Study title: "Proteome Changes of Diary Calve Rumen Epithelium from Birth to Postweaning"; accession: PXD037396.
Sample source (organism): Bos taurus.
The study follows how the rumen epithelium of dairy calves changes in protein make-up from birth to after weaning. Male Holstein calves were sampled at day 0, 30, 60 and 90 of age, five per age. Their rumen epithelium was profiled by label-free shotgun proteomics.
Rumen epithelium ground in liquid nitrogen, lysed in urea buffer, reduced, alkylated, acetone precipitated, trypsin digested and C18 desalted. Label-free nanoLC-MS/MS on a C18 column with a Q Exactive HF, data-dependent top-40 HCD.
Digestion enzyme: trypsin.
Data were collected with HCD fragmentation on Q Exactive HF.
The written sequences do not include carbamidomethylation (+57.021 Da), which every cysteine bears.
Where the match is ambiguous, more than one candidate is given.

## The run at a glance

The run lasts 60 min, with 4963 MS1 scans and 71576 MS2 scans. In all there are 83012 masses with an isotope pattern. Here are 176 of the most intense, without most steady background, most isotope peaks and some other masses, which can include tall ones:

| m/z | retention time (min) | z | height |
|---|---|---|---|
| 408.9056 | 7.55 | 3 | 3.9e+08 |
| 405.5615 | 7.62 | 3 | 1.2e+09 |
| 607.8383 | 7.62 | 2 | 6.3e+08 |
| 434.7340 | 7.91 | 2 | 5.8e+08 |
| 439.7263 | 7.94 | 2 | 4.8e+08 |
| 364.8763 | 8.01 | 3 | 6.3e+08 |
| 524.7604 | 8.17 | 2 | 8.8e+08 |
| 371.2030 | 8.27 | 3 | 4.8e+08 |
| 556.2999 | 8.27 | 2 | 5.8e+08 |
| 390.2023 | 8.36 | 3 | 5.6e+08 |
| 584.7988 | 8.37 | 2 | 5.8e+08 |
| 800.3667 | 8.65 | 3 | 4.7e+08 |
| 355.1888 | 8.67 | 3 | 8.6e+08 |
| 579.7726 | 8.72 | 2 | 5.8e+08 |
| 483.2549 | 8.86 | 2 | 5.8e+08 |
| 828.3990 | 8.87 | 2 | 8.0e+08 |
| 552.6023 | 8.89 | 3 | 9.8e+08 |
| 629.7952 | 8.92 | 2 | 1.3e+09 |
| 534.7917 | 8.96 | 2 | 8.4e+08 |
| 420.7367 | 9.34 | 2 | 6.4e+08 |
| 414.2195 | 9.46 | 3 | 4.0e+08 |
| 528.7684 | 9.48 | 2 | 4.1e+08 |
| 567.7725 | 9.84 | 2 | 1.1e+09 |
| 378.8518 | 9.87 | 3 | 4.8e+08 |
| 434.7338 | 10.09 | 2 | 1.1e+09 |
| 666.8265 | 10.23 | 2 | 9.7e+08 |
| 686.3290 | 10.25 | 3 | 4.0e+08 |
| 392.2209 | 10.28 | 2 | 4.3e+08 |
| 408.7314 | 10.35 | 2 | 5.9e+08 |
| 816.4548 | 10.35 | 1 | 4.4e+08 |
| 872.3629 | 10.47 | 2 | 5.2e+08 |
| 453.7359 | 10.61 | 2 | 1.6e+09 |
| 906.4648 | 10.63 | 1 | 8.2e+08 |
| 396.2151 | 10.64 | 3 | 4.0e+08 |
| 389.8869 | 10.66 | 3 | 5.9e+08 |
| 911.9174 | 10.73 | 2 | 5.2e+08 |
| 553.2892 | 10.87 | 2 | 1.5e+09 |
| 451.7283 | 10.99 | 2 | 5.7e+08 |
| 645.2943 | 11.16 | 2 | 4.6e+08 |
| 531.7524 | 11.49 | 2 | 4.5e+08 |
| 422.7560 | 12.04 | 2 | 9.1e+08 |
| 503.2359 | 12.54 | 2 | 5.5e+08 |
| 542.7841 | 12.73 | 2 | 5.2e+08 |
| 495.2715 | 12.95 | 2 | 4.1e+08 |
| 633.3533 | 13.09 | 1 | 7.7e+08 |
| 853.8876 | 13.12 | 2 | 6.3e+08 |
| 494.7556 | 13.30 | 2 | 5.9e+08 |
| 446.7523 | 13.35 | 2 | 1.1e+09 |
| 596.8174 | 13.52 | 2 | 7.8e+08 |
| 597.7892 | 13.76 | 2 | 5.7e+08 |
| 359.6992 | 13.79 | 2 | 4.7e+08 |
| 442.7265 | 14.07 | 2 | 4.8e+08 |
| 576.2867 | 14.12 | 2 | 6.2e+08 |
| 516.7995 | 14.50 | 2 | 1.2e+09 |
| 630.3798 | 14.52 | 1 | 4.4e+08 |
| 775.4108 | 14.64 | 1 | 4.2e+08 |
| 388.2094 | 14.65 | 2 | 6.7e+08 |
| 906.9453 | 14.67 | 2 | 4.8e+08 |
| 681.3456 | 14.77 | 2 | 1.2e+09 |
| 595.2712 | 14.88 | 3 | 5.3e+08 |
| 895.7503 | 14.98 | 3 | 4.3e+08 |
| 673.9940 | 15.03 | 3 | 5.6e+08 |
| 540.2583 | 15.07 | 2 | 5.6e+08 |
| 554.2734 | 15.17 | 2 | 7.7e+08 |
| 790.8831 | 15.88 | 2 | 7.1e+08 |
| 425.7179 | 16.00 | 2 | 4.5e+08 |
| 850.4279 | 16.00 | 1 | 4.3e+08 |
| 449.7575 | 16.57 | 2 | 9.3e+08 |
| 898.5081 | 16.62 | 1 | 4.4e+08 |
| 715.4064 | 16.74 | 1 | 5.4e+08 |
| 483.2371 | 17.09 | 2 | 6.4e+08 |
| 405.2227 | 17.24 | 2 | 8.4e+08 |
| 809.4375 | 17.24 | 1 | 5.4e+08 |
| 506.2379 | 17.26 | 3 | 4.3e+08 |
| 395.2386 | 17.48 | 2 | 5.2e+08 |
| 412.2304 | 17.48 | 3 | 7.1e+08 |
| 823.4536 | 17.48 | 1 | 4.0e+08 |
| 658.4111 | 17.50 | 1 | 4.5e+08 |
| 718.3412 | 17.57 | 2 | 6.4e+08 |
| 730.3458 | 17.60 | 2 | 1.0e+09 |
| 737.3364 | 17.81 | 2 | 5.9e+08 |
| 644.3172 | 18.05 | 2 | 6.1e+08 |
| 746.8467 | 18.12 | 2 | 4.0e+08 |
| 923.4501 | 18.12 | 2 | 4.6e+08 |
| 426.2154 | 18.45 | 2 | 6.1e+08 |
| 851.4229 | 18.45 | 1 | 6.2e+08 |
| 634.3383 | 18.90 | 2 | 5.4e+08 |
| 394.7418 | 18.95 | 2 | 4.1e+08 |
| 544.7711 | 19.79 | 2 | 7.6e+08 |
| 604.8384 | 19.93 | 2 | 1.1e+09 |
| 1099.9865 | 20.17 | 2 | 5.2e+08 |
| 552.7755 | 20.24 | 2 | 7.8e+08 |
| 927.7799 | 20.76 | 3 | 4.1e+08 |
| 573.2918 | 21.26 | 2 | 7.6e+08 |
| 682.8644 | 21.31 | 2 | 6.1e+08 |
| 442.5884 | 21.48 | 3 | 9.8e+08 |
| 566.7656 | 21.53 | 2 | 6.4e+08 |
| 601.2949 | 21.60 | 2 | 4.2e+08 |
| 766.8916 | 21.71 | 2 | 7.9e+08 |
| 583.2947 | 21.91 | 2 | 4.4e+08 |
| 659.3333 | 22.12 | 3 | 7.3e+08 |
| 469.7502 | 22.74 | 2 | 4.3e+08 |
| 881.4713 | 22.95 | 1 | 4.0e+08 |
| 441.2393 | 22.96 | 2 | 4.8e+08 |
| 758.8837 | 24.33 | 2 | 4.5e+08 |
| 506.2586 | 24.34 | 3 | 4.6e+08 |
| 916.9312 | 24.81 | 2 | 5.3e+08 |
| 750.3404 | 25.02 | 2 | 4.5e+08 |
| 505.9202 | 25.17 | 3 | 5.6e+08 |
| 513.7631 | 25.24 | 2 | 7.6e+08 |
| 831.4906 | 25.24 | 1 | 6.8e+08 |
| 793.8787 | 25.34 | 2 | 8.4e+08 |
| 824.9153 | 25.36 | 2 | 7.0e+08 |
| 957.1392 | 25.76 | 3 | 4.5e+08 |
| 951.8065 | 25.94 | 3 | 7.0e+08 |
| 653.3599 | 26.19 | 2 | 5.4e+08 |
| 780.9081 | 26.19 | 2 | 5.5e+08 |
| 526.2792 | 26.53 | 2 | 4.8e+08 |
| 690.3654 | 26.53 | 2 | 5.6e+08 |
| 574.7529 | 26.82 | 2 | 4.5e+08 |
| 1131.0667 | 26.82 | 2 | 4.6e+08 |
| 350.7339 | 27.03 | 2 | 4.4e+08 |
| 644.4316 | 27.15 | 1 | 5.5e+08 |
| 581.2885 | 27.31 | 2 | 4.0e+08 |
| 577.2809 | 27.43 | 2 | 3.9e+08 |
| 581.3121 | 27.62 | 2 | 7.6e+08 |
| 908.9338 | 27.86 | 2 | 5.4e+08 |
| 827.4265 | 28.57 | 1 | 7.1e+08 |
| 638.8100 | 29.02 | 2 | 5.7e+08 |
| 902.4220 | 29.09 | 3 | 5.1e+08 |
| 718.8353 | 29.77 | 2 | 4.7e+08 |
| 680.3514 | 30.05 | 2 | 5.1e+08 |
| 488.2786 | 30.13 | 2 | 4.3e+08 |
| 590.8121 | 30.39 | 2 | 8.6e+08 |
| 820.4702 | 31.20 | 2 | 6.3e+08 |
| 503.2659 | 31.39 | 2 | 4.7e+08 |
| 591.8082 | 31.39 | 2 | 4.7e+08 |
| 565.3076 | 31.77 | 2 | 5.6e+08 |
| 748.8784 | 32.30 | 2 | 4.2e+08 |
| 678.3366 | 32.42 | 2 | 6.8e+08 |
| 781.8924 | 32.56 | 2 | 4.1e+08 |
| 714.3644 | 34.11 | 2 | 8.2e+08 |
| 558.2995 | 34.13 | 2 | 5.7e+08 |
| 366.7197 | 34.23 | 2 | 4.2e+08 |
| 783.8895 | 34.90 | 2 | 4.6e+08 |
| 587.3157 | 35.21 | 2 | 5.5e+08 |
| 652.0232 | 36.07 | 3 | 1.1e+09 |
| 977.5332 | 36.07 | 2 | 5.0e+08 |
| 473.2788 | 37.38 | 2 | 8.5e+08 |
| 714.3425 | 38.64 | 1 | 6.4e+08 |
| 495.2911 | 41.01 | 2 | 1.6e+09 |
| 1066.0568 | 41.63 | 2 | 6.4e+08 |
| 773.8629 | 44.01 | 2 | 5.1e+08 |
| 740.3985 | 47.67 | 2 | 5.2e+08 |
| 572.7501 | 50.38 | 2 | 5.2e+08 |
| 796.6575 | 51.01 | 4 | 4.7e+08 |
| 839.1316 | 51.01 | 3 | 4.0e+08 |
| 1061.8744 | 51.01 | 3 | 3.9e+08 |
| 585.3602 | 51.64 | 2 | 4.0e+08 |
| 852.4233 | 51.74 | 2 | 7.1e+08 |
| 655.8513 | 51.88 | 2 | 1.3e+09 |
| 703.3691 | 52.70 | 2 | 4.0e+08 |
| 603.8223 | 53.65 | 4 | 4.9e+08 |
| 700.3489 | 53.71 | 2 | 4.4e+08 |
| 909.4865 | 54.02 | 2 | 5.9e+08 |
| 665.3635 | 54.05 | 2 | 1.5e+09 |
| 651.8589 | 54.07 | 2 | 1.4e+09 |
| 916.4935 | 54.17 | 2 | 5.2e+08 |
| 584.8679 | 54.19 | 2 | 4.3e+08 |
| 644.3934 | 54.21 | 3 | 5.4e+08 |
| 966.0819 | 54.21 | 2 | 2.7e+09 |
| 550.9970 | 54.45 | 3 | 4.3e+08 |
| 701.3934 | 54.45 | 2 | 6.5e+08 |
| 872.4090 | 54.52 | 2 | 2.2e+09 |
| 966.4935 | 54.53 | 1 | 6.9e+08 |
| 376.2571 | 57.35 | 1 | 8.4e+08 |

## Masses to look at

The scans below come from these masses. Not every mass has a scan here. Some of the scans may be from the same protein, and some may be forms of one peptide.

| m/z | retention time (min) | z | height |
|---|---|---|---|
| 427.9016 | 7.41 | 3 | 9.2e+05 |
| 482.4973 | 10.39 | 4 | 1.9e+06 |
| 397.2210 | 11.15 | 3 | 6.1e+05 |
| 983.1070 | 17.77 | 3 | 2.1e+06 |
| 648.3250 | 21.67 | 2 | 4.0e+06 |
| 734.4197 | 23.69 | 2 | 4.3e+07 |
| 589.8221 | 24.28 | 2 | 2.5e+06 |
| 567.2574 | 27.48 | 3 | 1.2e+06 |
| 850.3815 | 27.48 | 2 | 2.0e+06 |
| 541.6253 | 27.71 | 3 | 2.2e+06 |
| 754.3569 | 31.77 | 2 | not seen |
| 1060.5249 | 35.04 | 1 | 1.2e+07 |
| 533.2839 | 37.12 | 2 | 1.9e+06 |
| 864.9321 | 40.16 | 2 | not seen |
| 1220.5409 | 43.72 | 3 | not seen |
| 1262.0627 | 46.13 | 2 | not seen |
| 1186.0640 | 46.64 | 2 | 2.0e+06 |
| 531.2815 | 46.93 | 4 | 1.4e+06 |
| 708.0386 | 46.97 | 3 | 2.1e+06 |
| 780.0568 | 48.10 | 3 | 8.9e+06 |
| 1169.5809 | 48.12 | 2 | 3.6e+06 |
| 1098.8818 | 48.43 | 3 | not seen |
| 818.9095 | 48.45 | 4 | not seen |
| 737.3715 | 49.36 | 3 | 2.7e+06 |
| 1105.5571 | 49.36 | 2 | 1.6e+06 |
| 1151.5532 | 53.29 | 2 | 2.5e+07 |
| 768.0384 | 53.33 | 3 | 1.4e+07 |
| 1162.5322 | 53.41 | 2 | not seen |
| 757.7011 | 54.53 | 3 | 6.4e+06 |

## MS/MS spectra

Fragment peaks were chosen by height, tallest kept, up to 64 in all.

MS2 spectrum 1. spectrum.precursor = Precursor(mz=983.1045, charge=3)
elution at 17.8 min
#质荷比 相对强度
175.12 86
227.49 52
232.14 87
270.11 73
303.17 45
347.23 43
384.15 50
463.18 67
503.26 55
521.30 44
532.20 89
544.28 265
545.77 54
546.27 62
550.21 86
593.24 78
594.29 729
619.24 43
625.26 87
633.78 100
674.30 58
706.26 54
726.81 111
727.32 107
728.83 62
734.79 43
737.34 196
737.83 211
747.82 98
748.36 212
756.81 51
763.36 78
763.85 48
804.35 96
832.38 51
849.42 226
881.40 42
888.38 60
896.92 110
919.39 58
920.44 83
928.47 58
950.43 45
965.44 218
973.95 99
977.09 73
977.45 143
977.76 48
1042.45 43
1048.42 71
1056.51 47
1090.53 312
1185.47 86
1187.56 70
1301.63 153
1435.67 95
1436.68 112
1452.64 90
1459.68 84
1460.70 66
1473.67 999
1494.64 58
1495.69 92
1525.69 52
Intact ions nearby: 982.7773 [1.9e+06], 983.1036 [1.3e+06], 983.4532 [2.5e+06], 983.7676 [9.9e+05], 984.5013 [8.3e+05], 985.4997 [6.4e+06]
Ion assignments:
* 175.12 = y1 +R
* 232.14 = y2 +G
* 503.26 = y5 +AAE
* 804.35 = y8 +GED
* 1048.42 = y10 +EN[Deamidated]
* 1185.47 = y11 +H
* 593.24 = y11++
* 1452.64 = y14 +PAV
* 888.38 = b7
* 1042.45 = b9 +PG
* 633.78 = b11++ +HS
* 1494.64 = b13 +VE
* 747.82 = b13++
* 881.40 = b16++ +PAV
* 625.26 = b11-NH3++
* 674.30 = b12-H2O++
* 977.09 = p-NH3+++
Putative peptide: FPDREENPGHSVEPAVHEN[Deamidated]GEDAAEGR via the M+1 peak
Assignment confidence: 90%
Protein: Vigilin (HDLBP, A0A3Q1NND0)

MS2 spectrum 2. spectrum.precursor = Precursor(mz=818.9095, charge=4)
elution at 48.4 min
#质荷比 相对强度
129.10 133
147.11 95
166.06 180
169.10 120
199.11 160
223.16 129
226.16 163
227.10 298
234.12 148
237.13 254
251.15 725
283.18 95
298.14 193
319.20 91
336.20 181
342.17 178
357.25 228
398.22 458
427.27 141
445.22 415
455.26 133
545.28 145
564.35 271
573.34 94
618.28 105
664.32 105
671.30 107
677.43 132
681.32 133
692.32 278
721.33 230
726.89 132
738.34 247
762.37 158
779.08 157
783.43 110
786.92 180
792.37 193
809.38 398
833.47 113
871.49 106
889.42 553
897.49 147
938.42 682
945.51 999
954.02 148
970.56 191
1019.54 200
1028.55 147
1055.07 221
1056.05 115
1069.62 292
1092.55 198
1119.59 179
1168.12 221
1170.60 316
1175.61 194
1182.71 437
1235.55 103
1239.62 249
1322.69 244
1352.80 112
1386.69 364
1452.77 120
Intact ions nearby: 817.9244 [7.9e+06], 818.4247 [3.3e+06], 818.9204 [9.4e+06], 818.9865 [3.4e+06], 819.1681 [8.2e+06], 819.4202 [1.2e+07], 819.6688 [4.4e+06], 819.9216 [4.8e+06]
Ion assignments:
* 147.11 = y1 +K
* 319.20 = y3 +TA
* 664.32 = y6 +TED
* 721.33 = y7 +G
* 792.37 = y8 +A
* 889.42 = y9 +P
* 445.22 = y9++
* 1170.60 = y12 +PAL
* 1452.77 = y15 +GPK
* 726.89 = y15++
* 783.43 = y16++ +L
* 897.49 = y18++ +EV
* 954.02 = y19++ +L
* 1019.54 = y20++ +M
* 1055.07 = y21++ +A
* 1119.59 = y22++ +E
* 1168.12 = y23++ +P
* 779.08 = y23+++
* 237.13 = b2 +VH
* 336.20 = b3 +V
* 681.32 = b6 +SEE
* 738.34 = b7 +G
* 809.38 = b8 +A
* 938.42 = b9 +E
* 1235.55 = b12 +PEA
* 618.28 = b12++
* 129.10 = y1-H2O
* 945.51 = y19-NH3++
* 169.10 = internal PA
* 199.11 = internal EP-CO
* 226.16 = internal PK
* 227.10 = internal EP
* 283.18 = internal GPK
* 298.14 = internal AEP
* 671.30 = internal PEAMLE
Putative peptide: VHVSEEGAEPEAMLEVLGPKPALPAGTEDTAK
Assignment confidence: 99%
Protein: Gelsolin (GSN, Q3SX14)

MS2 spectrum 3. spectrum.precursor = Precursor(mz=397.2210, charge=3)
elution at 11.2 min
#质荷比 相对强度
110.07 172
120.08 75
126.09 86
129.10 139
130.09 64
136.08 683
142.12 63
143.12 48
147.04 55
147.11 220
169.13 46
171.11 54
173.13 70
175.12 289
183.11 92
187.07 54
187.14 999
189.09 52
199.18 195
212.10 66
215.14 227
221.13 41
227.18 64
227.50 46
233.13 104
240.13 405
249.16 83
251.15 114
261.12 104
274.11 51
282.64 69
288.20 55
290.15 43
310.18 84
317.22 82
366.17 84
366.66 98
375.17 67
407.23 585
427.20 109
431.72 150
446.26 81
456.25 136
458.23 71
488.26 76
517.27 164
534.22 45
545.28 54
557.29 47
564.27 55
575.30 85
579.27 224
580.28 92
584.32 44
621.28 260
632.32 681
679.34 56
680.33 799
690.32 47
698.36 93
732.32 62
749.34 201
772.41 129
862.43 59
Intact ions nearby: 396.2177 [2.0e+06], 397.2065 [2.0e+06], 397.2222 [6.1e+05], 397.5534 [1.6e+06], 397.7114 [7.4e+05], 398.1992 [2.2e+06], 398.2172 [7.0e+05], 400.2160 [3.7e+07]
Ion assignments:
* 175.12 = y1 +R
* 290.15 = y2 +D
* 427.20 = y3 +H
* 564.27 = y4 +H
* 282.64 = y4++
* 621.28 = y5 +G
* 749.34 = y6 +Q
* 375.17 = y6++
* 862.43 = y7 +L
* 431.72 = y7++
* 488.26 = y8++ +L
* 215.14 = b2 +TL
* 732.32 = y6-NH3
* 366.17 = y6-H2O++
* 366.66 = y6-NH3++
* 187.14 = a2
* 110.07 = imm. H
Putative peptide: TLLLQGHHDR
Assignment confidence: 99%
Protein: WD repeat and FYVE domain-containing protein 1 (WDFY1, Q2KIY3)
Another precursor seems to contribute: YGEEGLK/2 at m/z 398.20, with y1 147.11, y3 317.22, y4 446.26, y5 575.30, y6 632.32

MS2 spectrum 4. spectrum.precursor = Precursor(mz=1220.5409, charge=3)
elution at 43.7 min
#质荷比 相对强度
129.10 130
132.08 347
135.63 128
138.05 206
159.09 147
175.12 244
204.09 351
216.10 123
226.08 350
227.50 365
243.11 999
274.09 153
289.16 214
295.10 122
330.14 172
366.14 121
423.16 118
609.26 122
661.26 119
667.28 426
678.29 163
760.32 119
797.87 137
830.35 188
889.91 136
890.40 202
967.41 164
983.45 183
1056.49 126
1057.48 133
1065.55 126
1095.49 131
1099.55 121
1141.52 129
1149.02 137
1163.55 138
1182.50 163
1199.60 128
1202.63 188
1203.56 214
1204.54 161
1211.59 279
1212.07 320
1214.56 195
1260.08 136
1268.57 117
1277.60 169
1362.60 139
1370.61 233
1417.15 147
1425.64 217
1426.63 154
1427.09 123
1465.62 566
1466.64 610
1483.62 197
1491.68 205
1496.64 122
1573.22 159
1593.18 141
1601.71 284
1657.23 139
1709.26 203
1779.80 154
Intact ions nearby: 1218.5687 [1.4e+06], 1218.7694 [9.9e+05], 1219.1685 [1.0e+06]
Ion assignments:
* 667.28 = y5
* 830.35 = y6 +Y
* 967.41 = y7 +H
* 1182.50 = y9 +SQ
* 1465.62 = y11 +PW
* 1779.80 = y14 +GQ[Deamidated]K
* 890.40 = y14++
* 983.45 = y15++ +W
* 1370.61 = y21++
* 1491.68 = y23++ +NQ
* 1573.22 = y24++ +Y
* 1601.71 = y25++ +G
* 1709.26 = y27++ +SQ
* 243.11 = b2 +NQ
* 330.14 = b3 +S
* 678.29 = b6 +QGY
* 1362.60 = b11
* 1204.54 = y19-H2O++
* 1268.57 = y20-H2O++
* 1425.64 = y22-H2O++
* 1593.18 = y25-NH3++
* 1657.23 = y26-NH3++
* 226.08 = b2-NH3
* 661.26 = b6-NH3
* 216.10 = internal QS
* 159.09 = imm. W
* 1466.64 = y11 isotope
Putative peptide: NQSQGYNQWQQGQFWGQ[Deamidated]KPWSQHYHQGYY
Assignment confidence: 60%
Competing matches: NQSQGYNQWQQ[Deamidated]GQFWGQKPWSQHYHQGYY (prob. 10%); NQSQGYNQWQ[Deamidated]QGQFWGQKPWSQHYHQGYY (prob. 10%)
The fragments leave the site open.
Protein: Heterogeneous nuclear ribonucleoprotein U (HNRNPU, A2VDN7), if the peptide is right

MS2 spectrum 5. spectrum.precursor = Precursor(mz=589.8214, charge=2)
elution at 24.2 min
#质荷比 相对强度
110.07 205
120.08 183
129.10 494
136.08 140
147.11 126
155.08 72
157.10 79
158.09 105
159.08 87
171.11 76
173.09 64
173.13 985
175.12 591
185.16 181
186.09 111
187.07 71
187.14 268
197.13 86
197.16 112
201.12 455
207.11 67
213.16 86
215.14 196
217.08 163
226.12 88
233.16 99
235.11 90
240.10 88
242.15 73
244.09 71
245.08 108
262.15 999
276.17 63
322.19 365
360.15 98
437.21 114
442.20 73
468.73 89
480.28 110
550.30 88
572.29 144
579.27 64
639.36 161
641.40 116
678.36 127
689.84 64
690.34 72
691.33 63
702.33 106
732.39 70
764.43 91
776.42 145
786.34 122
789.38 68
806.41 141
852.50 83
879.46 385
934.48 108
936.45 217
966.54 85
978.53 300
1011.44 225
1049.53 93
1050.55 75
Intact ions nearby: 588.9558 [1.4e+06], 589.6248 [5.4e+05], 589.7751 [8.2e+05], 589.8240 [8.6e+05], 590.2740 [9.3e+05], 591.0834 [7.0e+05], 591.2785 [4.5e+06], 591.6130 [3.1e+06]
Ion assignments:
* 175.12 = y1 +R
* 322.19 = y2 +F
* 639.36 = y5 +GLF
* 776.42 = y6 +H
* 936.45 = y7 +C
* 468.73 = y7++
* 1049.53 = y8 +L
* 158.09 = y1-NH3
* 579.27 = b5-NH3
* 110.07 = imm. H
* 120.08 = imm. F
Putative peptide: KLCHGLFFR via the M+1 peak
Assignment confidence: 99%
Protein: Hypoxia up-regulated protein 1 (HYOU1, A0A3Q1MJM1)

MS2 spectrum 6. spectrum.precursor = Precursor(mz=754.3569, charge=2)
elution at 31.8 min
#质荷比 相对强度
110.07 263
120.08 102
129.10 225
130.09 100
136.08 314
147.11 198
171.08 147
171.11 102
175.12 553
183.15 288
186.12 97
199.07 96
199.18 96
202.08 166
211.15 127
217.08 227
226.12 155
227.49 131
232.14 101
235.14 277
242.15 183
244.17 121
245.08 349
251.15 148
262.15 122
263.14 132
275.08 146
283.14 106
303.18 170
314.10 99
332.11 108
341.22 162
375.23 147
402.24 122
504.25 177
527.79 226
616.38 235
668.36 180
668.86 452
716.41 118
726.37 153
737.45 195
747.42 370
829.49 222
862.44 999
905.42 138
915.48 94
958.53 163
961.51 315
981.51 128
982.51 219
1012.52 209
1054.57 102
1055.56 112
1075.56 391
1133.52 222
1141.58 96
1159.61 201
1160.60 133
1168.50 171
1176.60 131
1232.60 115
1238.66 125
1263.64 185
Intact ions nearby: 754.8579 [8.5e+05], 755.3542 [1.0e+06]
Ion assignments:
* 175.12 = y1 +R
* 303.18 = y2 +Q
* 402.24 = y3 +V
* 616.38 = y5 +TL
* 747.42 = y6 +M
* 862.44 = y7 +D
* 961.51 = y8 +V
* 1075.56 = y9 +N
* 1176.60 = y10 +T
* 1263.64 = y11 +S
* 245.08 = b2 +DE
* 332.11 = b3 +S
* 314.10 = b3-H2O
* 217.08 = a2
* 341.22 = internal LVQ
Putative peptide: DESTNVDMTLVQR
Assignment confidence: 99%
Protein: Annexin A11 (ANXA11, P27214)

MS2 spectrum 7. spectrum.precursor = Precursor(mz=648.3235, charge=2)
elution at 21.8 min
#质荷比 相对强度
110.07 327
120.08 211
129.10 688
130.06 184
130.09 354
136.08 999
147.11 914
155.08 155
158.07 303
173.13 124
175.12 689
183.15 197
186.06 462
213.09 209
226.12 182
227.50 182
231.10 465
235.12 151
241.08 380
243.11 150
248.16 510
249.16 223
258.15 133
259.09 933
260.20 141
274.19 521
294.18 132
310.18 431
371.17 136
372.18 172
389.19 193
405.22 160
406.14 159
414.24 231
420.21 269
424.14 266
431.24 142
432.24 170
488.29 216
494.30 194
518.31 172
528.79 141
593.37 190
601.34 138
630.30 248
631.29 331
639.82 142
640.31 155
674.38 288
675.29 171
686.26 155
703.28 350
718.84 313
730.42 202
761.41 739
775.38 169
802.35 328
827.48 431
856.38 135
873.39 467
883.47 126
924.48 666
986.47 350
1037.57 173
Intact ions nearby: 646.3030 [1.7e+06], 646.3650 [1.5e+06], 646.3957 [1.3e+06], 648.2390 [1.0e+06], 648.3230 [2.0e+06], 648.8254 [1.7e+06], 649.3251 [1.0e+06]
Ion assignments:
* 147.11 = y1 +K
* 310.18 = y2 +Y
* 494.30 = y4 +AL
* 593.37 = y5 +V
* 730.42 = y6 +H
* 827.48 = y7 +P
* 414.24 = y7++
* 241.08 = b2 +Q[Ammonia-loss]E
* 703.28 = b6
* 802.35 = b7 +V
* 873.39 = b8 +A
* 986.47 = b9 +L
* 129.10 = y1-H2O
* 130.09 = y1-NH3
* 686.26 = b6-NH3
* 213.09 = a2
* 675.29 = a6
* 639.82 = p-NH3++
* 110.07 = imm. H
* 136.08 = imm. Y
Putative peptide: Q[Ammonia-loss]ENNPHVALYK
Assignment confidence: 40%
Competing matches: QENN[Ammonia-loss]PHVALYK (prob. 15%); QEN[Ammonia-loss]NPHVALYK (prob. 15%); EEIYSSVNQVK (prob. 10%)
Protein: Hypoxia up-regulated protein 1 (HYOU1, A0A3Q1MJM1), if the peptide is right

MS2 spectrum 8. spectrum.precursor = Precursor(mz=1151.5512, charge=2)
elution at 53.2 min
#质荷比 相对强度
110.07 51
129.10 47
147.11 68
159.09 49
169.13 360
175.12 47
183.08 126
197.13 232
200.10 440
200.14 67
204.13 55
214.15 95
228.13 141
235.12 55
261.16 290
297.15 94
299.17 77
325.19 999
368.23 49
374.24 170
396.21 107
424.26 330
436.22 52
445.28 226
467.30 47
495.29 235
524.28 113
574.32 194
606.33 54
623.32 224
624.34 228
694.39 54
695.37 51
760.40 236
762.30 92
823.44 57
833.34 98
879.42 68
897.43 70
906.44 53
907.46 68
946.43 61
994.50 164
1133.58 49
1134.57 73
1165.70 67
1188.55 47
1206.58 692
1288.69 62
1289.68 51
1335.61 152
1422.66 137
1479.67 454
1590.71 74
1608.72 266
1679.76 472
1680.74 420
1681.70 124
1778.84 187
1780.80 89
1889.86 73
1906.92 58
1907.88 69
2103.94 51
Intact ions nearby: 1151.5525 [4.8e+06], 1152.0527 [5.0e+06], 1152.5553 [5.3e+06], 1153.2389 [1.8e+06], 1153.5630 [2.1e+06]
Ion assignments:
* 147.11 = y1 +K
* 204.13 = y2 +G
* 261.16 = y3 +G
* 374.24 = y4 +L
* 445.28 = y5 +A
* 574.32 = y6 +E
* 760.40 = y7 +W
* 907.46 = y8 +F
* 994.50 = y9 +S
* 1206.58 = y11 +PD
* 1335.61 = y12 +E
* 1422.66 = y13 +S
* 1479.67 = y14 +G
* 1608.72 = y15 +E
* 1679.76 = y16 +A
* 1778.84 = y17 +V
* 200.10 = b2 +AQ
* 297.15 = b3 +P
* 524.28 = b5 +VQ
* 694.39 = b7 +VA
* 823.44 = b8 +E
* 129.10 = y1-H2O
* 1188.55 = y11-H2O
* 1590.71 = y15-H2O
* 1889.86 = y18-NH3
* 183.08 = b2-NH3
* 606.33 = b6-NH3
* 169.13 = internal PV-CO
* 197.13 = internal PV
* 200.14 = internal VQ-CO
* 228.13 = internal VQ
* 299.17 = internal QVA
* 325.19 = internal QPV
* 424.26 = internal PVQV
* 495.29 = internal PVQVA
* 624.34 = internal PVQVAE
* 159.09 = imm. W
Putative peptide: AQPVQVAEGSEPDSFWEALGGK
Assignment confidence: 99%
Protein: Gelsolin (GSN, Q3SX14)

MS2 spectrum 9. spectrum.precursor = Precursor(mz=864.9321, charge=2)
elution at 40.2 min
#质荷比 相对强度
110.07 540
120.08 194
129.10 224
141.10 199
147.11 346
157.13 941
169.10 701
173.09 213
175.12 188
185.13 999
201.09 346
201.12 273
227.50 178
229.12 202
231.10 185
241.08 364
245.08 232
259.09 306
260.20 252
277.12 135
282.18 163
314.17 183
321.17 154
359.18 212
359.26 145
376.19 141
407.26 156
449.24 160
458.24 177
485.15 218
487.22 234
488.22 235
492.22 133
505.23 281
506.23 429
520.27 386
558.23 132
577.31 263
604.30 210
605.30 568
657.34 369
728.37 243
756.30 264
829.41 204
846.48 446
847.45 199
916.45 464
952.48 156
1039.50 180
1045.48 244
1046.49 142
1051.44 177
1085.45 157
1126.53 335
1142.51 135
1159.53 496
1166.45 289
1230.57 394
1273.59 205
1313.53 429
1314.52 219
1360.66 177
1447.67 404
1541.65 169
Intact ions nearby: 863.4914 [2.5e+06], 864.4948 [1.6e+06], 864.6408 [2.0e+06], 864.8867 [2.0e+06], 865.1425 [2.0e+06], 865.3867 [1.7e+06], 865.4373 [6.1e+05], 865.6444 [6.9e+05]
Ion assignments:
* 147.11 = y1 +K
* 260.20 = y2 +L
* 952.48 = y10
* 1039.50 = y11 +S
* 1126.53 = y12 +S
* 1273.59 = y13 +F
* 1360.66 = y14 +S
* 1447.67 = y15 +S
* 169.10 = b2 +PA
* 282.18 = b3 +I
* 129.10 = y1-H2O
* 847.45 = y9-H2O
* 141.10 = a2
* 120.08 = imm. F
Putative peptide: PAISSFSSSGTGFGEGLK
Assignment confidence: 99%
Protein: Nuclear pore complex protein Nup153 (NUP153, A0A3Q1MAS6)

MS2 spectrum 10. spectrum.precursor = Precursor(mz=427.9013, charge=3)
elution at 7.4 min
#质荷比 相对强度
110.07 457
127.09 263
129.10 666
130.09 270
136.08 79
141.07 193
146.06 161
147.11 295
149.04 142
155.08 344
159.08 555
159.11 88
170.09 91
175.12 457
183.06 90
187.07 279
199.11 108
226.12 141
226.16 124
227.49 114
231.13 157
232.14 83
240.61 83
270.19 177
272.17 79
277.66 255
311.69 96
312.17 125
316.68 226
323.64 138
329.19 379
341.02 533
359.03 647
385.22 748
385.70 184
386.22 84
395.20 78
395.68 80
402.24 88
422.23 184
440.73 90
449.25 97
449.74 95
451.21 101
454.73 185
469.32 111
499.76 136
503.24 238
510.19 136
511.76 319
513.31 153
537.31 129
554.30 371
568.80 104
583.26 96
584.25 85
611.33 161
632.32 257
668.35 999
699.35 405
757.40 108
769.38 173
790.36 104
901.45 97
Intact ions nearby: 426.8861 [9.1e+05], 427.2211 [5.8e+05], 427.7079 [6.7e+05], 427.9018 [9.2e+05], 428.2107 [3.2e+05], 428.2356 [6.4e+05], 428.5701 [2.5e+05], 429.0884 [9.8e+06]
Ion assignments:
* 147.11 = y1 +K
* 632.32 = y5
* 769.38 = y6 +H
* 449.25 = y7++ +K
* 270.19 = b2 +RL
* 385.22 = b3 +N[Deamidated]
* 513.31 = b4 +K
* 454.73 = b7++ +HEE
* 511.76 = b8++ +N
* 129.10 = y1-H2O
* 130.09 = y1-NH3
* 440.73 = y7-NH3++
* 127.09 = b2-NH3++
* 316.68 = b5-H2O++
* 503.24 = b8-NH3++
* 422.23 = p-NH3+++
* 395.20 = internal KHE
* 510.19 = internal HEEN
* 110.07 = imm. H
Putative peptide: RLN[Deamidated]KHEENLK
Assignment confidence: 99%
Protein: Large ribosomal subunit protein uL29 (RPL35, Q3MHM7)

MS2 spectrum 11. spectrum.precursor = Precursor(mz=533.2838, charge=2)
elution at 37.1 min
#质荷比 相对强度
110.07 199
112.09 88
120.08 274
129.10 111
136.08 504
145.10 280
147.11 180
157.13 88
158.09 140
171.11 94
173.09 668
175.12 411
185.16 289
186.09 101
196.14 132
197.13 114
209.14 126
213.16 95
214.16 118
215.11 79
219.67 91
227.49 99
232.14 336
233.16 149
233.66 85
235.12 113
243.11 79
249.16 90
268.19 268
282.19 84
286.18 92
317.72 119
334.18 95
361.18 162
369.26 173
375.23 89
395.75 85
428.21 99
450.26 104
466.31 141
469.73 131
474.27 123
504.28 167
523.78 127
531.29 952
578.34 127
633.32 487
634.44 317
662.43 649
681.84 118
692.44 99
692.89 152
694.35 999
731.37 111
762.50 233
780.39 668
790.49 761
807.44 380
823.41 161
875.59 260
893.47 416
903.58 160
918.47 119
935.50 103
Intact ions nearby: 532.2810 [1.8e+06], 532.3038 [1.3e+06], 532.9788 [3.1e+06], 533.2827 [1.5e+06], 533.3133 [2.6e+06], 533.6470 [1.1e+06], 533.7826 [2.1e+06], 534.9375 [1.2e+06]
Ion assignments:
* 175.12 = y1 +R
* 375.23 = y3 +IS
* 504.28 = y4 +E
* 633.32 = y5 +E
* 780.39 = y6 +F
* 893.47 = y7 +L
* 173.09 = b2 +TA
* 286.18 = b3 +L
* 158.09 = y1-NH3
* 145.10 = a2
* 112.09 = imm. R-NH3
* 120.08 = imm. F
Putative peptide: TALFEEISR
Assignment confidence: 99%
Protein: Structural maintenance of chromosomes protein 1A (SMC1A, O97593)
Another precursor seems to contribute: LVRPPVQIYGIEGR/3 at m/z 532.98, with b2 213.16, y2 232.14, y3 361.18, b3 369.26, b4 466.31, y4 474.27, y5 531.29, b6 662.43, y6 694.35, b7 790.49, y7 807.44, b8 903.58

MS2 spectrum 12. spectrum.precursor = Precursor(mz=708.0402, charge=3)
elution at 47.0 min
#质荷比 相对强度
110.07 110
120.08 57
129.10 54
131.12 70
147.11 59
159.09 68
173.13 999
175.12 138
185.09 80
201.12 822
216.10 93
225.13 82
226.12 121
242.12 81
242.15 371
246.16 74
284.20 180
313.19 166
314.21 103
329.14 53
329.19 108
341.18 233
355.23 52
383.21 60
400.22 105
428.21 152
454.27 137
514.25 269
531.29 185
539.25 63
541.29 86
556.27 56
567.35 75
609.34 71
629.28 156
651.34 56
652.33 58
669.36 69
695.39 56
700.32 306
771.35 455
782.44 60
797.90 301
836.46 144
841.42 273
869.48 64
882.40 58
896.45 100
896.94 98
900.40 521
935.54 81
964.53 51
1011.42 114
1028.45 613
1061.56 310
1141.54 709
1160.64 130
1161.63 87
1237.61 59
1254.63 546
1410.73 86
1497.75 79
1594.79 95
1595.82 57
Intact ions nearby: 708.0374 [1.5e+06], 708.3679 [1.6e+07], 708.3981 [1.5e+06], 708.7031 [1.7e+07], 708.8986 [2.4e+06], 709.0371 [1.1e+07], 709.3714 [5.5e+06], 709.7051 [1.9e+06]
Ion assignments:
* 175.12 = y1 +R
* 246.16 = y2 +A
* 609.34 = y5 +YSL
* 836.46 = y7 +NI
* 935.54 = y8 +V
* 1160.64 = y10 +PQ
* 1410.73 = y12-H2O
* 1595.82 = y14-NH3
* 110.07 = imm. H
* 159.09 = imm. W
Putative peptide: WSVHIAMHPQVNIYSLAR
Assignment confidence: 90%
Protein: Fascin (FSCN1, Q3MHK9)
Another precursor seems to contribute: TVIQSPSGVILQEAADMHAR/3 at m/z 708.37, with b2 201.12, b3 314.21, y3 383.21, y4 514.25, y5 629.28, y6 700.32, y7 771.35, b9 869.48, y8 900.40, y9 1028.45, y10 1141.54, y11 1254.63, y14 1497.75

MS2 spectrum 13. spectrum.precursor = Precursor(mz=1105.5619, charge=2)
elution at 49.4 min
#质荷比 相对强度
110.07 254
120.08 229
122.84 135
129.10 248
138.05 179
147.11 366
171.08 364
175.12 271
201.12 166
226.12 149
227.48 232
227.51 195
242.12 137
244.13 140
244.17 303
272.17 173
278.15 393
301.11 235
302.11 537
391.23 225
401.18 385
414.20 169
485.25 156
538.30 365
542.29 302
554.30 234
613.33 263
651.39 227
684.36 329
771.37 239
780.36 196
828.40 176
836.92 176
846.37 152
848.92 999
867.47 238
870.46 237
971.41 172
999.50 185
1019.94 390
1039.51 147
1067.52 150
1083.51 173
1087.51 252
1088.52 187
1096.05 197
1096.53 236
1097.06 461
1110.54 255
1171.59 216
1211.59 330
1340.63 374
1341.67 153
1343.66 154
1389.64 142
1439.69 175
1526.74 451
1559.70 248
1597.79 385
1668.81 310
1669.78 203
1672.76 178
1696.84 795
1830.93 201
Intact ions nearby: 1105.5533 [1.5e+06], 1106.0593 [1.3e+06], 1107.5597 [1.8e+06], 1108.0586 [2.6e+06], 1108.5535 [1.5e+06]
Ion assignments:
* 147.11 = y1 +K
* 278.15 = y2 +M
* 391.23 = y3 +L
* 538.30 = y4 +F
* 651.39 = y5 +L
* 867.47 = y7 +SE
* 1039.51 = y9 +GD
* 1110.54 = y10 +A
* 1211.59 = y11 +T
* 1340.63 = y12 +E
* 1439.69 = y13 +V
* 1526.74 = y14 +S
* 1597.79 = y15 +A
* 1668.81 = y16 +A
* 244.13 = b2 +KN[Deamidated]
* 542.29 = b5 +GQL
* 613.33 = b6 +A
* 684.36 = b7 +A
* 870.46 = b9 +SV
* 999.50 = b10 +E
* 1171.59 = b12 +TA
* 1343.66 = b14 +GD
* 1559.70 = b16 +SE
* 780.36 = b16++
* 836.92 = b17++ +L
* 129.10 = y1-H2O
* 226.12 = b2-H2O
* 1083.51 = b11-NH3
* 771.37 = b16-H2O++
* 828.40 = b17-NH3++
* 1096.53 = p-H2O++
* 1097.06 = p-NH3++
* 301.11 = internal N[Deamidated]GQ
* 414.20 = internal N[Deamidated]GQL
* 120.08 = imm. F
Putative peptide: KN[Deamidated]GQLAASVETAGDSELFLMK
Assignment confidence: 90%
Protein: Fascin (FSCN1, Q3MHK9)

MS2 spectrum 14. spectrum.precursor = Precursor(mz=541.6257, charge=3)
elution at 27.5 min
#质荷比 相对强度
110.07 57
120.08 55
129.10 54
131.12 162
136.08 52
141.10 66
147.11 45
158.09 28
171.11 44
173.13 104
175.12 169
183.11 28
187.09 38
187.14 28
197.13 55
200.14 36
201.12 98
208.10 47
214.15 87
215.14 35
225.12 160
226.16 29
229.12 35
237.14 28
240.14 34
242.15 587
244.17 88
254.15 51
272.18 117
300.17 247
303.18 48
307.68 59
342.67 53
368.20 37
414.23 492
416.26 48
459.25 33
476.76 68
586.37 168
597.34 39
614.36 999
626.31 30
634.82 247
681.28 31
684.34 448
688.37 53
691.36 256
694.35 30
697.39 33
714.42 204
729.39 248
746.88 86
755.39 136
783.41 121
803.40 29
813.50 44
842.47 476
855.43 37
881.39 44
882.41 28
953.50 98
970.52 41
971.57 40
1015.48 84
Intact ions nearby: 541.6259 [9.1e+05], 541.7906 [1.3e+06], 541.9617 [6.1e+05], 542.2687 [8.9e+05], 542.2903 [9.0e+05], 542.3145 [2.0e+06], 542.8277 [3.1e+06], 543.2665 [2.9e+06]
Ion assignments:
* 175.12 = y1 +R
* 416.26 = y3 +QI
* 688.37 = y6 +ASN
* 803.40 = y7 +D
* 1015.48 = y9 +PD
* 634.82 = y11++ +PR
* 691.36 = y12++ +I
* 755.39 = y13++ +Q
* 242.15 = b2 +IQ
* 158.09 = y1-NH3
* 626.31 = y11-NH3++
* 746.88 = y13-NH3++
* 225.12 = b2-NH3
* 214.15 = a2
Putative peptide: IQIPRPDDASNQIR
Assignment confidence: 99%
Protein: Vigilin (HDLBP, A0A3Q1NND0)

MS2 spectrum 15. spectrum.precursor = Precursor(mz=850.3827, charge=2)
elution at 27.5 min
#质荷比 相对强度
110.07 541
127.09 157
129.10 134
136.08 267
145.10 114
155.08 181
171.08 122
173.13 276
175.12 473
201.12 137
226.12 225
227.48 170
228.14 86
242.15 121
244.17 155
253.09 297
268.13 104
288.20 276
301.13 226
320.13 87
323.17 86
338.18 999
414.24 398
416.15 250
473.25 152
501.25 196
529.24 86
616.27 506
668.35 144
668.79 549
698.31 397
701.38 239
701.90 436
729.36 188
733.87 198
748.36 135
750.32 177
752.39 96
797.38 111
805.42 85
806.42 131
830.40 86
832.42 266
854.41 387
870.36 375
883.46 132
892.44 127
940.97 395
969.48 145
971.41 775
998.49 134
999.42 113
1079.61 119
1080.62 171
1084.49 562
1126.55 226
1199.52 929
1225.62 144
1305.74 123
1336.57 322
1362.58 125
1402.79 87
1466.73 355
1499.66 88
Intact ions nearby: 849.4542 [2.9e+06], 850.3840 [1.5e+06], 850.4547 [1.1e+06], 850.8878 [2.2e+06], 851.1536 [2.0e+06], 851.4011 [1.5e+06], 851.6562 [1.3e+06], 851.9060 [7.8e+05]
Ion assignments:
* 175.12 = y1 +R
* 338.18 = y2 +Y
* 698.31 = y6
* 870.36 = y8 +GD
* 971.41 = y9 +T
* 1084.49 = y10 +I
* 1199.52 = y11 +D
* 1336.57 = y12 +H
* 668.79 = y12++
* 750.32 = y13++ +Y
* 201.12 = b2 +SL
* 501.25 = b4 +YH
* 616.27 = b5 +D
* 729.36 = b6 +I
* 830.40 = b7 +T
* 1362.58 = b13
* 173.13 = a2
* 473.25 = a4
* 253.09 = internal HD
* 301.13 = internal YH
* 416.15 = internal YHD
* 529.24 = internal LYHD
* 110.07 = imm. H
* 136.08 = imm. Y
Putative peptide: SLYHDITGDTSGDYR
Assignment confidence: 99%
Protein: Annexin A11 (ANXA11, P27214)

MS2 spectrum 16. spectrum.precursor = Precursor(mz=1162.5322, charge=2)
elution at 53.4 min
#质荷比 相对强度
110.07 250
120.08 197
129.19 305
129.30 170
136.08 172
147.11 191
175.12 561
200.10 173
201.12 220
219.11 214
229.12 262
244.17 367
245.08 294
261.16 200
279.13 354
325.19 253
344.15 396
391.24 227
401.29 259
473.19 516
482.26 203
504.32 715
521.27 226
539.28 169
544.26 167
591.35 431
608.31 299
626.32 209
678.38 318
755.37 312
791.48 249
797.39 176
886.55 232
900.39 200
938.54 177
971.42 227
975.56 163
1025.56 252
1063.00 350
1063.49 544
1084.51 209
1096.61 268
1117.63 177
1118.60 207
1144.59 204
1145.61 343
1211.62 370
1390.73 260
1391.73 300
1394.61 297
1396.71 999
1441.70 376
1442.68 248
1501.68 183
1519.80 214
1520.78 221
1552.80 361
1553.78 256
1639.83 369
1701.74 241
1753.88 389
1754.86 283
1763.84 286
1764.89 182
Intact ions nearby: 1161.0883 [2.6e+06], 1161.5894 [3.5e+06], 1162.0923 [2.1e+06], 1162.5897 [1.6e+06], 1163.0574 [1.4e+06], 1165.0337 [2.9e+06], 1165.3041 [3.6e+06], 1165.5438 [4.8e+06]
Ion assignments:
* 175.12 = y1 +R
* 120.08 = imm. F
Putative peptide: GWEREQPAASTAAASLFECSR
Assignment confidence: 15%
Competing matches: AQPVQVAEGSEPDSFWEALGGK with a sodium ion in place of a proton (+21.982 Da); the site is not settled (prob. 15%)
More than one sequence is compatible with the scan.

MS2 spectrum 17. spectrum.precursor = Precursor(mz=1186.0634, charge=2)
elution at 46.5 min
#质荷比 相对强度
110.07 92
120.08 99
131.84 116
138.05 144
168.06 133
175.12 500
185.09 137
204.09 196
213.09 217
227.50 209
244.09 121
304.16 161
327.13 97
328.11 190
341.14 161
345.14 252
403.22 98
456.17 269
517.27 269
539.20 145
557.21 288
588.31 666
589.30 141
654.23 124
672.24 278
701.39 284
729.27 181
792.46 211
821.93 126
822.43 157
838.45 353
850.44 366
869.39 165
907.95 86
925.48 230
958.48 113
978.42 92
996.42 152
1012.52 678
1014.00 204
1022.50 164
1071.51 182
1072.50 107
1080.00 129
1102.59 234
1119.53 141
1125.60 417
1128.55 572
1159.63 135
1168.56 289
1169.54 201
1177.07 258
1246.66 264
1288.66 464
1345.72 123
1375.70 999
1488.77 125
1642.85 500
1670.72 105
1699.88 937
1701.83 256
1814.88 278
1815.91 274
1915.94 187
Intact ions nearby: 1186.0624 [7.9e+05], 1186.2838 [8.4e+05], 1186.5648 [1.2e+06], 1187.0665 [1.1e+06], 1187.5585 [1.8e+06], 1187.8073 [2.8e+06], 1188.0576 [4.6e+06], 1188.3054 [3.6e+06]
Ion assignments:
* 175.12 = y1 +R
* 304.16 = y2 +E
* 403.22 = y3 +V
* 517.27 = y4 +N
* 588.31 = y5 +A
* 701.39 = y6 +I
* 838.45 = y7 +H
* 925.48 = y8 +S
* 1012.52 = y9 +S
* 1125.60 = y10 +L
* 1288.66 = y11 +Y
* 1375.70 = y12 +S
* 1488.77 = y13 +L
* 1642.85 = y15 +PG
* 821.93 = y15++
* 1699.88 = y16 +G
* 850.44 = y16++
* 1814.88 = y17 +D
* 907.95 = y17++
* 1915.94 = y18 +T
* 958.48 = y18++
* 1022.50 = y19++ +Q
* 1080.00 = y20++ +D
* 1128.55 = y21++ +P
* 213.09 = b2 +DP
* 328.11 = b3 +D
* 456.17 = b4 +Q
* 557.21 = b5 +T
* 672.24 = b6 +D
* 729.27 = b7 +G
* 996.42 = b10 +PGL
* 1670.72 = b16
* 1014.00 = y19-NH3++
* 1071.51 = y20-NH3++
* 1119.53 = y21-H2O++
* 539.20 = b5-H2O
* 654.23 = b6-H2O
* 978.42 = b10-H2O
* 185.09 = a2
* 1177.07 = p-H2O++
* 244.09 = internal DQ
* 327.13 = internal DGPG
* 341.14 = internal PDQ
* 345.14 = internal DQT
* 110.07 = imm. H
* 822.43 = y15++ isotope
Putative peptide: DPDQTDGPGLSYLSSHIANVER
Assignment confidence: 99%
Protein: Gelsolin (GSN, Q3SX14)

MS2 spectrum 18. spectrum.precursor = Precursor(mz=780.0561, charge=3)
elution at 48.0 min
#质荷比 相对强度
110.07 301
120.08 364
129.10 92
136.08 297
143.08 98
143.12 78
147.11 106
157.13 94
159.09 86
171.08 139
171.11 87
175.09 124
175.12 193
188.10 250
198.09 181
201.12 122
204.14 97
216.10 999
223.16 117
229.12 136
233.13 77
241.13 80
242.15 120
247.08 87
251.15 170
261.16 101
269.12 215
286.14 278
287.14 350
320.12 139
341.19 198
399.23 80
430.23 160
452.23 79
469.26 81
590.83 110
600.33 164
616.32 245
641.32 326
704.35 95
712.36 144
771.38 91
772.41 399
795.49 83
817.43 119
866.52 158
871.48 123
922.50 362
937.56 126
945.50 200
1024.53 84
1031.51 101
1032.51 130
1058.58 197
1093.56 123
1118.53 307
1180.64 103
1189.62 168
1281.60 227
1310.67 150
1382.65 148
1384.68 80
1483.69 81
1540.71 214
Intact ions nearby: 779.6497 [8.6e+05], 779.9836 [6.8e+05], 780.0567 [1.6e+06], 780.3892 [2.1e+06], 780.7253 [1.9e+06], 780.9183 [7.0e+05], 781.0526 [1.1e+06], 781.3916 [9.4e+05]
Ion assignments:
* 147.11 = y1 +K
* 204.14 = y2 +G
* 341.19 = y3 +H
* 469.26 = y4 +Q
* 616.32 = y5 +F
* 772.41 = y7 +GV
* 871.48 = y8 +V
* 1031.51 = y9 +C
* 1118.53 = y10 +S
* 1281.60 = y11 +Y
* 1382.65 = y12 +T
* 1483.69 = y13 +T
* 1540.71 = y14 +G
* 216.10 = b2 +NT
* 287.14 = b3 +A
* 129.10 = y1-H2O
* 452.23 = y4-NH3
* 198.09 = b2-H2O
* 269.12 = b3-H2O
* 188.10 = a2
* 143.12 = internal IG-CO
* 171.11 = internal IG
* 201.12 = internal ID-CO
* 229.12 = internal ID
* 286.14 = internal GID
* 399.23 = internal IGID
* 110.07 = imm. H
* 120.08 = imm. F
* 136.08 = imm. Y
* 1032.51 = y9 isotope
Putative peptide: NTAIGIDLGTTYSCVGVFQHGK
Assignment confidence: 99%
Protein: Heat shock 70 kDa protein 1B (HSPA1B, Q27965)

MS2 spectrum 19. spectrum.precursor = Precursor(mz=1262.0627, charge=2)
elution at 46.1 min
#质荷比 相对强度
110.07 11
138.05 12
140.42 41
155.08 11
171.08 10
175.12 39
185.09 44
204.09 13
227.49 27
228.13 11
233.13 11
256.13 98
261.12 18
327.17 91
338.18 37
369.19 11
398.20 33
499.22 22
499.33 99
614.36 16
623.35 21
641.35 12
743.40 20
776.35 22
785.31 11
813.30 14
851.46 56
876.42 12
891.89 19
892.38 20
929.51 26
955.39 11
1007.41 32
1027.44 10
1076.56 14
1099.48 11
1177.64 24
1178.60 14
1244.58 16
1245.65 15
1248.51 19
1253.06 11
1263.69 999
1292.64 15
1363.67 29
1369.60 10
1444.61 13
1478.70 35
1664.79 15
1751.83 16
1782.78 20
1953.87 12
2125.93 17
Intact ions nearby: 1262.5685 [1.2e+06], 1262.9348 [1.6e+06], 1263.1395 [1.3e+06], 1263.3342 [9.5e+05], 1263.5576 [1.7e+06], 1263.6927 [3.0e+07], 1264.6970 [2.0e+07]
Ion assignments:
* 499.33 = y4
* 614.36 = y5 +D
* 743.40 = y6 +E
* 929.51 = y8 +SV
* 1076.56 = y9 +F
* 1177.64 = y10 +T
* 1292.64 = y11 +D
* 1363.67 = y12 +A
* 1478.70 = y13 +D
* 1664.79 = y14 +W
* 1751.83 = y15 +S
* 876.42 = y15++
* 1953.87 = y17 +SD
* 2125.93 = y19 +GD
* 185.09 = b2 +[Acetyl]-AA
* 256.13 = b3 +A
* 327.17 = b4 +A
* 398.20 = b5 +A
* 228.13 = a3
* 1253.06 = p-H2O++
Putative peptide: [Acetyl]-AAAAAGDSDSWDADTFSVEDPVRK
Assignment confidence: 99%
Protein: Eukaryotic translation initiation factor 3 subunit J (EIF3J, Q0VCU8)

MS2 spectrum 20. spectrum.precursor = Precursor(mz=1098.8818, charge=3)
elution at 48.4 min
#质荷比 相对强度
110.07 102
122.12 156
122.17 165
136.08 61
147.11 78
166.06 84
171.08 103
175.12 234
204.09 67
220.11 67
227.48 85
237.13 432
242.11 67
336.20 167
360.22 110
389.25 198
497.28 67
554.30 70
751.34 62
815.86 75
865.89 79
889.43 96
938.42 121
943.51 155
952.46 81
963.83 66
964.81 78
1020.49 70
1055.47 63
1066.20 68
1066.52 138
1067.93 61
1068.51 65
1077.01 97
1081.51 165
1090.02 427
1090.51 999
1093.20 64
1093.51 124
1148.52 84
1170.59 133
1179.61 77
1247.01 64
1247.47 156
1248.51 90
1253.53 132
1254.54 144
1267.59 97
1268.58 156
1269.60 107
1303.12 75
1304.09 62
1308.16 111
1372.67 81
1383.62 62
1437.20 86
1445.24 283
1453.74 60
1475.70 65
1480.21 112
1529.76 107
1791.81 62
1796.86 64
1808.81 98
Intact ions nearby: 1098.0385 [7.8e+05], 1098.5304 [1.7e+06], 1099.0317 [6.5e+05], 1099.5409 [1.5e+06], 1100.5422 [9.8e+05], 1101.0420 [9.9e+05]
Ion assignments:
* 147.11 = y1 +K
* 889.43 = y9
* 1170.59 = y12 +PAL
* 1480.21 = y29++
* 1529.76 = y30++ +V
* 237.13 = b2 +VH
* 336.20 = b3 +V
* 938.42 = b9
* 751.34 = b14++
* 815.86 = b15++ +E
* 1093.20 = p-NH3+++
* 110.07 = imm. H
Putative peptide: VHVSEEGAEPEAMLEVLGPKPALPAGTEDTAK + a sodium ion in place of a proton (+21.982 Da) (site open)
Assignment confidence: 40%
Protein: Gelsolin (GSN, Q3SX14), if the peptide is right

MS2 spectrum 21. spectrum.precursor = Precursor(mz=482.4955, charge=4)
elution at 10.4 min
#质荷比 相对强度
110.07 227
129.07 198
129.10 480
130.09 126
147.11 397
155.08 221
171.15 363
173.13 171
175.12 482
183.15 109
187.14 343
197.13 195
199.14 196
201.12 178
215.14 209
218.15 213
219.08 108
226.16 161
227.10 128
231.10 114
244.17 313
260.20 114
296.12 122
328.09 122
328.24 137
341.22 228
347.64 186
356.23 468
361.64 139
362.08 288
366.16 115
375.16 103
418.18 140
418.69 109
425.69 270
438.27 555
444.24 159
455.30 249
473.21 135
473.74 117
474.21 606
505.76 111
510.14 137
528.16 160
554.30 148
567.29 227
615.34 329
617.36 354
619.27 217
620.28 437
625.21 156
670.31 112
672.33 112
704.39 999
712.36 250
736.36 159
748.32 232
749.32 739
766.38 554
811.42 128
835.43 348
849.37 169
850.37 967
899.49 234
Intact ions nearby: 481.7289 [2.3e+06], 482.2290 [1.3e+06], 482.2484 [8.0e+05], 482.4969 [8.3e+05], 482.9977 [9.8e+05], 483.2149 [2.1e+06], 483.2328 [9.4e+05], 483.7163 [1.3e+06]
Ion assignments:
* 147.11 = y1 +K
* 218.15 = y2 +A
* 444.24 = y4 +PE
* 899.49 = y8
* 672.33 = y12++
* 356.23 = b4
* 455.30 = b5 +V
* 129.10 = y1-H2O
* 130.09 = y1-NH3
* 201.12 = y2-NH3
* 505.76 = y9-H2O++
* 438.27 = b5-NH3
* 328.24 = a4
Putative peptide: KGAVVEDAEEPKTEPEAK
Assignment confidence: 90%
Protein: DNA repair nuclease/redox regulator APEX1 (APEX1, P23196)

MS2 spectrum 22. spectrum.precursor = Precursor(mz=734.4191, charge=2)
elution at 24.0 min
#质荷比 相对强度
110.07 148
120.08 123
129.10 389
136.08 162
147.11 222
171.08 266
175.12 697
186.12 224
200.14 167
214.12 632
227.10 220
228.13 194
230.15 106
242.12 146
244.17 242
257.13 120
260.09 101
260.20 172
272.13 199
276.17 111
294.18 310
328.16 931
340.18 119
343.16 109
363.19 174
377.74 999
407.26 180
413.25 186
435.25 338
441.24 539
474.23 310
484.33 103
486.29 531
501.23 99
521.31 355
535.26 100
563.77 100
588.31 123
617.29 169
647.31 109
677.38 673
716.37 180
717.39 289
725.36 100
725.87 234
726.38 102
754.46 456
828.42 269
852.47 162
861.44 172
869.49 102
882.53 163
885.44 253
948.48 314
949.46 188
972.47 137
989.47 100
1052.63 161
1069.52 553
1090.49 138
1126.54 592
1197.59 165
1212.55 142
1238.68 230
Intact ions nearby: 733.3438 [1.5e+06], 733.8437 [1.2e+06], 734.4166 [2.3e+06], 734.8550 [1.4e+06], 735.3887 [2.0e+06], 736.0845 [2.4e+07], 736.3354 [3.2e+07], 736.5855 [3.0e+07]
Ion assignments:
* 175.12 = y1 +R
* 754.46 = y6
* 377.74 = y6++
* 882.53 = y7 +Q
* 1052.63 = y9 +GI
* 1238.68 = y11 +DA
* 230.15 = b2 +TK
Putative peptide: TKDAGIQPQLQIR
Assignment confidence: 90%
Protein: Hypoxia up-regulated protein 1 (HYOU1, A0A3Q1MJM1)

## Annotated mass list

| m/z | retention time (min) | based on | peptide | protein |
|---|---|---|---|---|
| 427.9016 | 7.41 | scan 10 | RLN[Deamidated]KHEENLK | RPL35 |
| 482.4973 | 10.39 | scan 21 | KGAVVEDAEEPKTEPEAK | APEX1 |
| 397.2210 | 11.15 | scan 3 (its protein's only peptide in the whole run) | TLLLQGHHDR | WDFY1 (rests on one peptide) |
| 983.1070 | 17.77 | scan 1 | FPDREENPGHSVEPAVHEN[Deamidated]GEDAAEGR via the M+1 peak | HDLBP |
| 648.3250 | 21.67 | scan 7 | Q[Ammonia-loss]ENNPHVALYK (only a guess) | HYOU1, if the peptide is right |
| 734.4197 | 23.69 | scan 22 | TKDAGIQPQLQIR | HYOU1 |
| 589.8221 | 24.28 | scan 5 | KLCHGLFFR via the M+1 peak | HYOU1 |
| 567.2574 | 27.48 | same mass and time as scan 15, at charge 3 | SLYHDITGDTSGDYR | ANXA11 |
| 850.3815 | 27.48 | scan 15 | SLYHDITGDTSGDYR | ANXA11 |
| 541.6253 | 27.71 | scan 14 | IQIPRPDDASNQIR | HDLBP |
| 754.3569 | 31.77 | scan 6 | DESTNVDMTLVQR | ANXA11 |
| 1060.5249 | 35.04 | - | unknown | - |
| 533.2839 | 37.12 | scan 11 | TALFEEISR | SMC1A |
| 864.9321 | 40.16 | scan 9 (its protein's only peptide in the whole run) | PAISSFSSSGTGFGEGLK | NUP153 (rests on one peptide) |
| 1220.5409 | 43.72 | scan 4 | NQSQGYNQWQQGQFWGQ[Deamidated]KPWSQHYHQGYY (uncertain) | HNRNPU, if the peptide is right |
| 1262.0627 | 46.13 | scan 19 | [Acetyl]-AAAAAGDSDSWDADTFSVEDPVRK | EIF3J |
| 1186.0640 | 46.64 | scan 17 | DPDQTDGPGLSYLSSHIANVER | GSN |
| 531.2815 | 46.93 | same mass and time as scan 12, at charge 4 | WSVHIAMHPQVNIYSLAR | FSCN1 |
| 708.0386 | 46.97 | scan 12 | WSVHIAMHPQVNIYSLAR | FSCN1 |
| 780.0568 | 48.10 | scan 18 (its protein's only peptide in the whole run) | NTAIGIDLGTTYSCVGVFQHGK | HSPA1B (rests on one peptide) |
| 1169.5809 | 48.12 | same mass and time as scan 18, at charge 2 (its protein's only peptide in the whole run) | NTAIGIDLGTTYSCVGVFQHGK | HSPA1B (rests on one peptide) |
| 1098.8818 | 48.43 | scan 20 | VHVSEEGAEPEAMLEVLGPKPALPAGTEDTAK + a sodium ion in place of a proton (+21.982 Da) (site open) (only a guess) | GSN, if the peptide is right |
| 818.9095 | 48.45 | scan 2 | VHVSEEGAEPEAMLEVLGPKPALPAGTEDTAK | GSN |
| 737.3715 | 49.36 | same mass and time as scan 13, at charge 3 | KN[Deamidated]GQLAASVETAGDSELFLMK | FSCN1 |
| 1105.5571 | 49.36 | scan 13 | KN[Deamidated]GQLAASVETAGDSELFLMK | FSCN1 |
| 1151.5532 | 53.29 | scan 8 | AQPVQVAEGSEPDSFWEALGGK | GSN |
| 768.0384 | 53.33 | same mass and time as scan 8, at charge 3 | AQPVQVAEGSEPDSFWEALGGK | GSN |
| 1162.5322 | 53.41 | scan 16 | GWEREQPAASTAAASLFECSR (only a guess) | - |
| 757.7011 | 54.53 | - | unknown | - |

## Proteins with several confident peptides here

- Scans 1 and 14: 2 peptides of Vigilin (HDLBP, A0A3Q1NND0). These scans cover residues 184-197 and 909-935 of its 1268 residues.
- Scans 2, 8 and 17: 3 peptides of Gelsolin (GSN, Q3SX14). These scans cover residues 207-238, 347-368 and 576-597 of its 731 residues. Scan 20 may belong here too.
- Scans 5 and 22: 2 peptides of Hypoxia up-regulated protein 1 (HYOU1, A0A3Q1MJM1). These scans cover residues 297-309 and 850-858 of its 1049 residues. Scan 7 may belong here too.
- Scans 6 and 15: 2 peptides of Annexin A11 (ANXA11, P27214). These scans cover residues 345-357 and 478-492 of its 503 residues.
- Scans 12 and 13: 2 peptides of Fascin (FSCN1, Q3MHK9). These scans cover residues 132-149 and 359-379 of its 493 residues.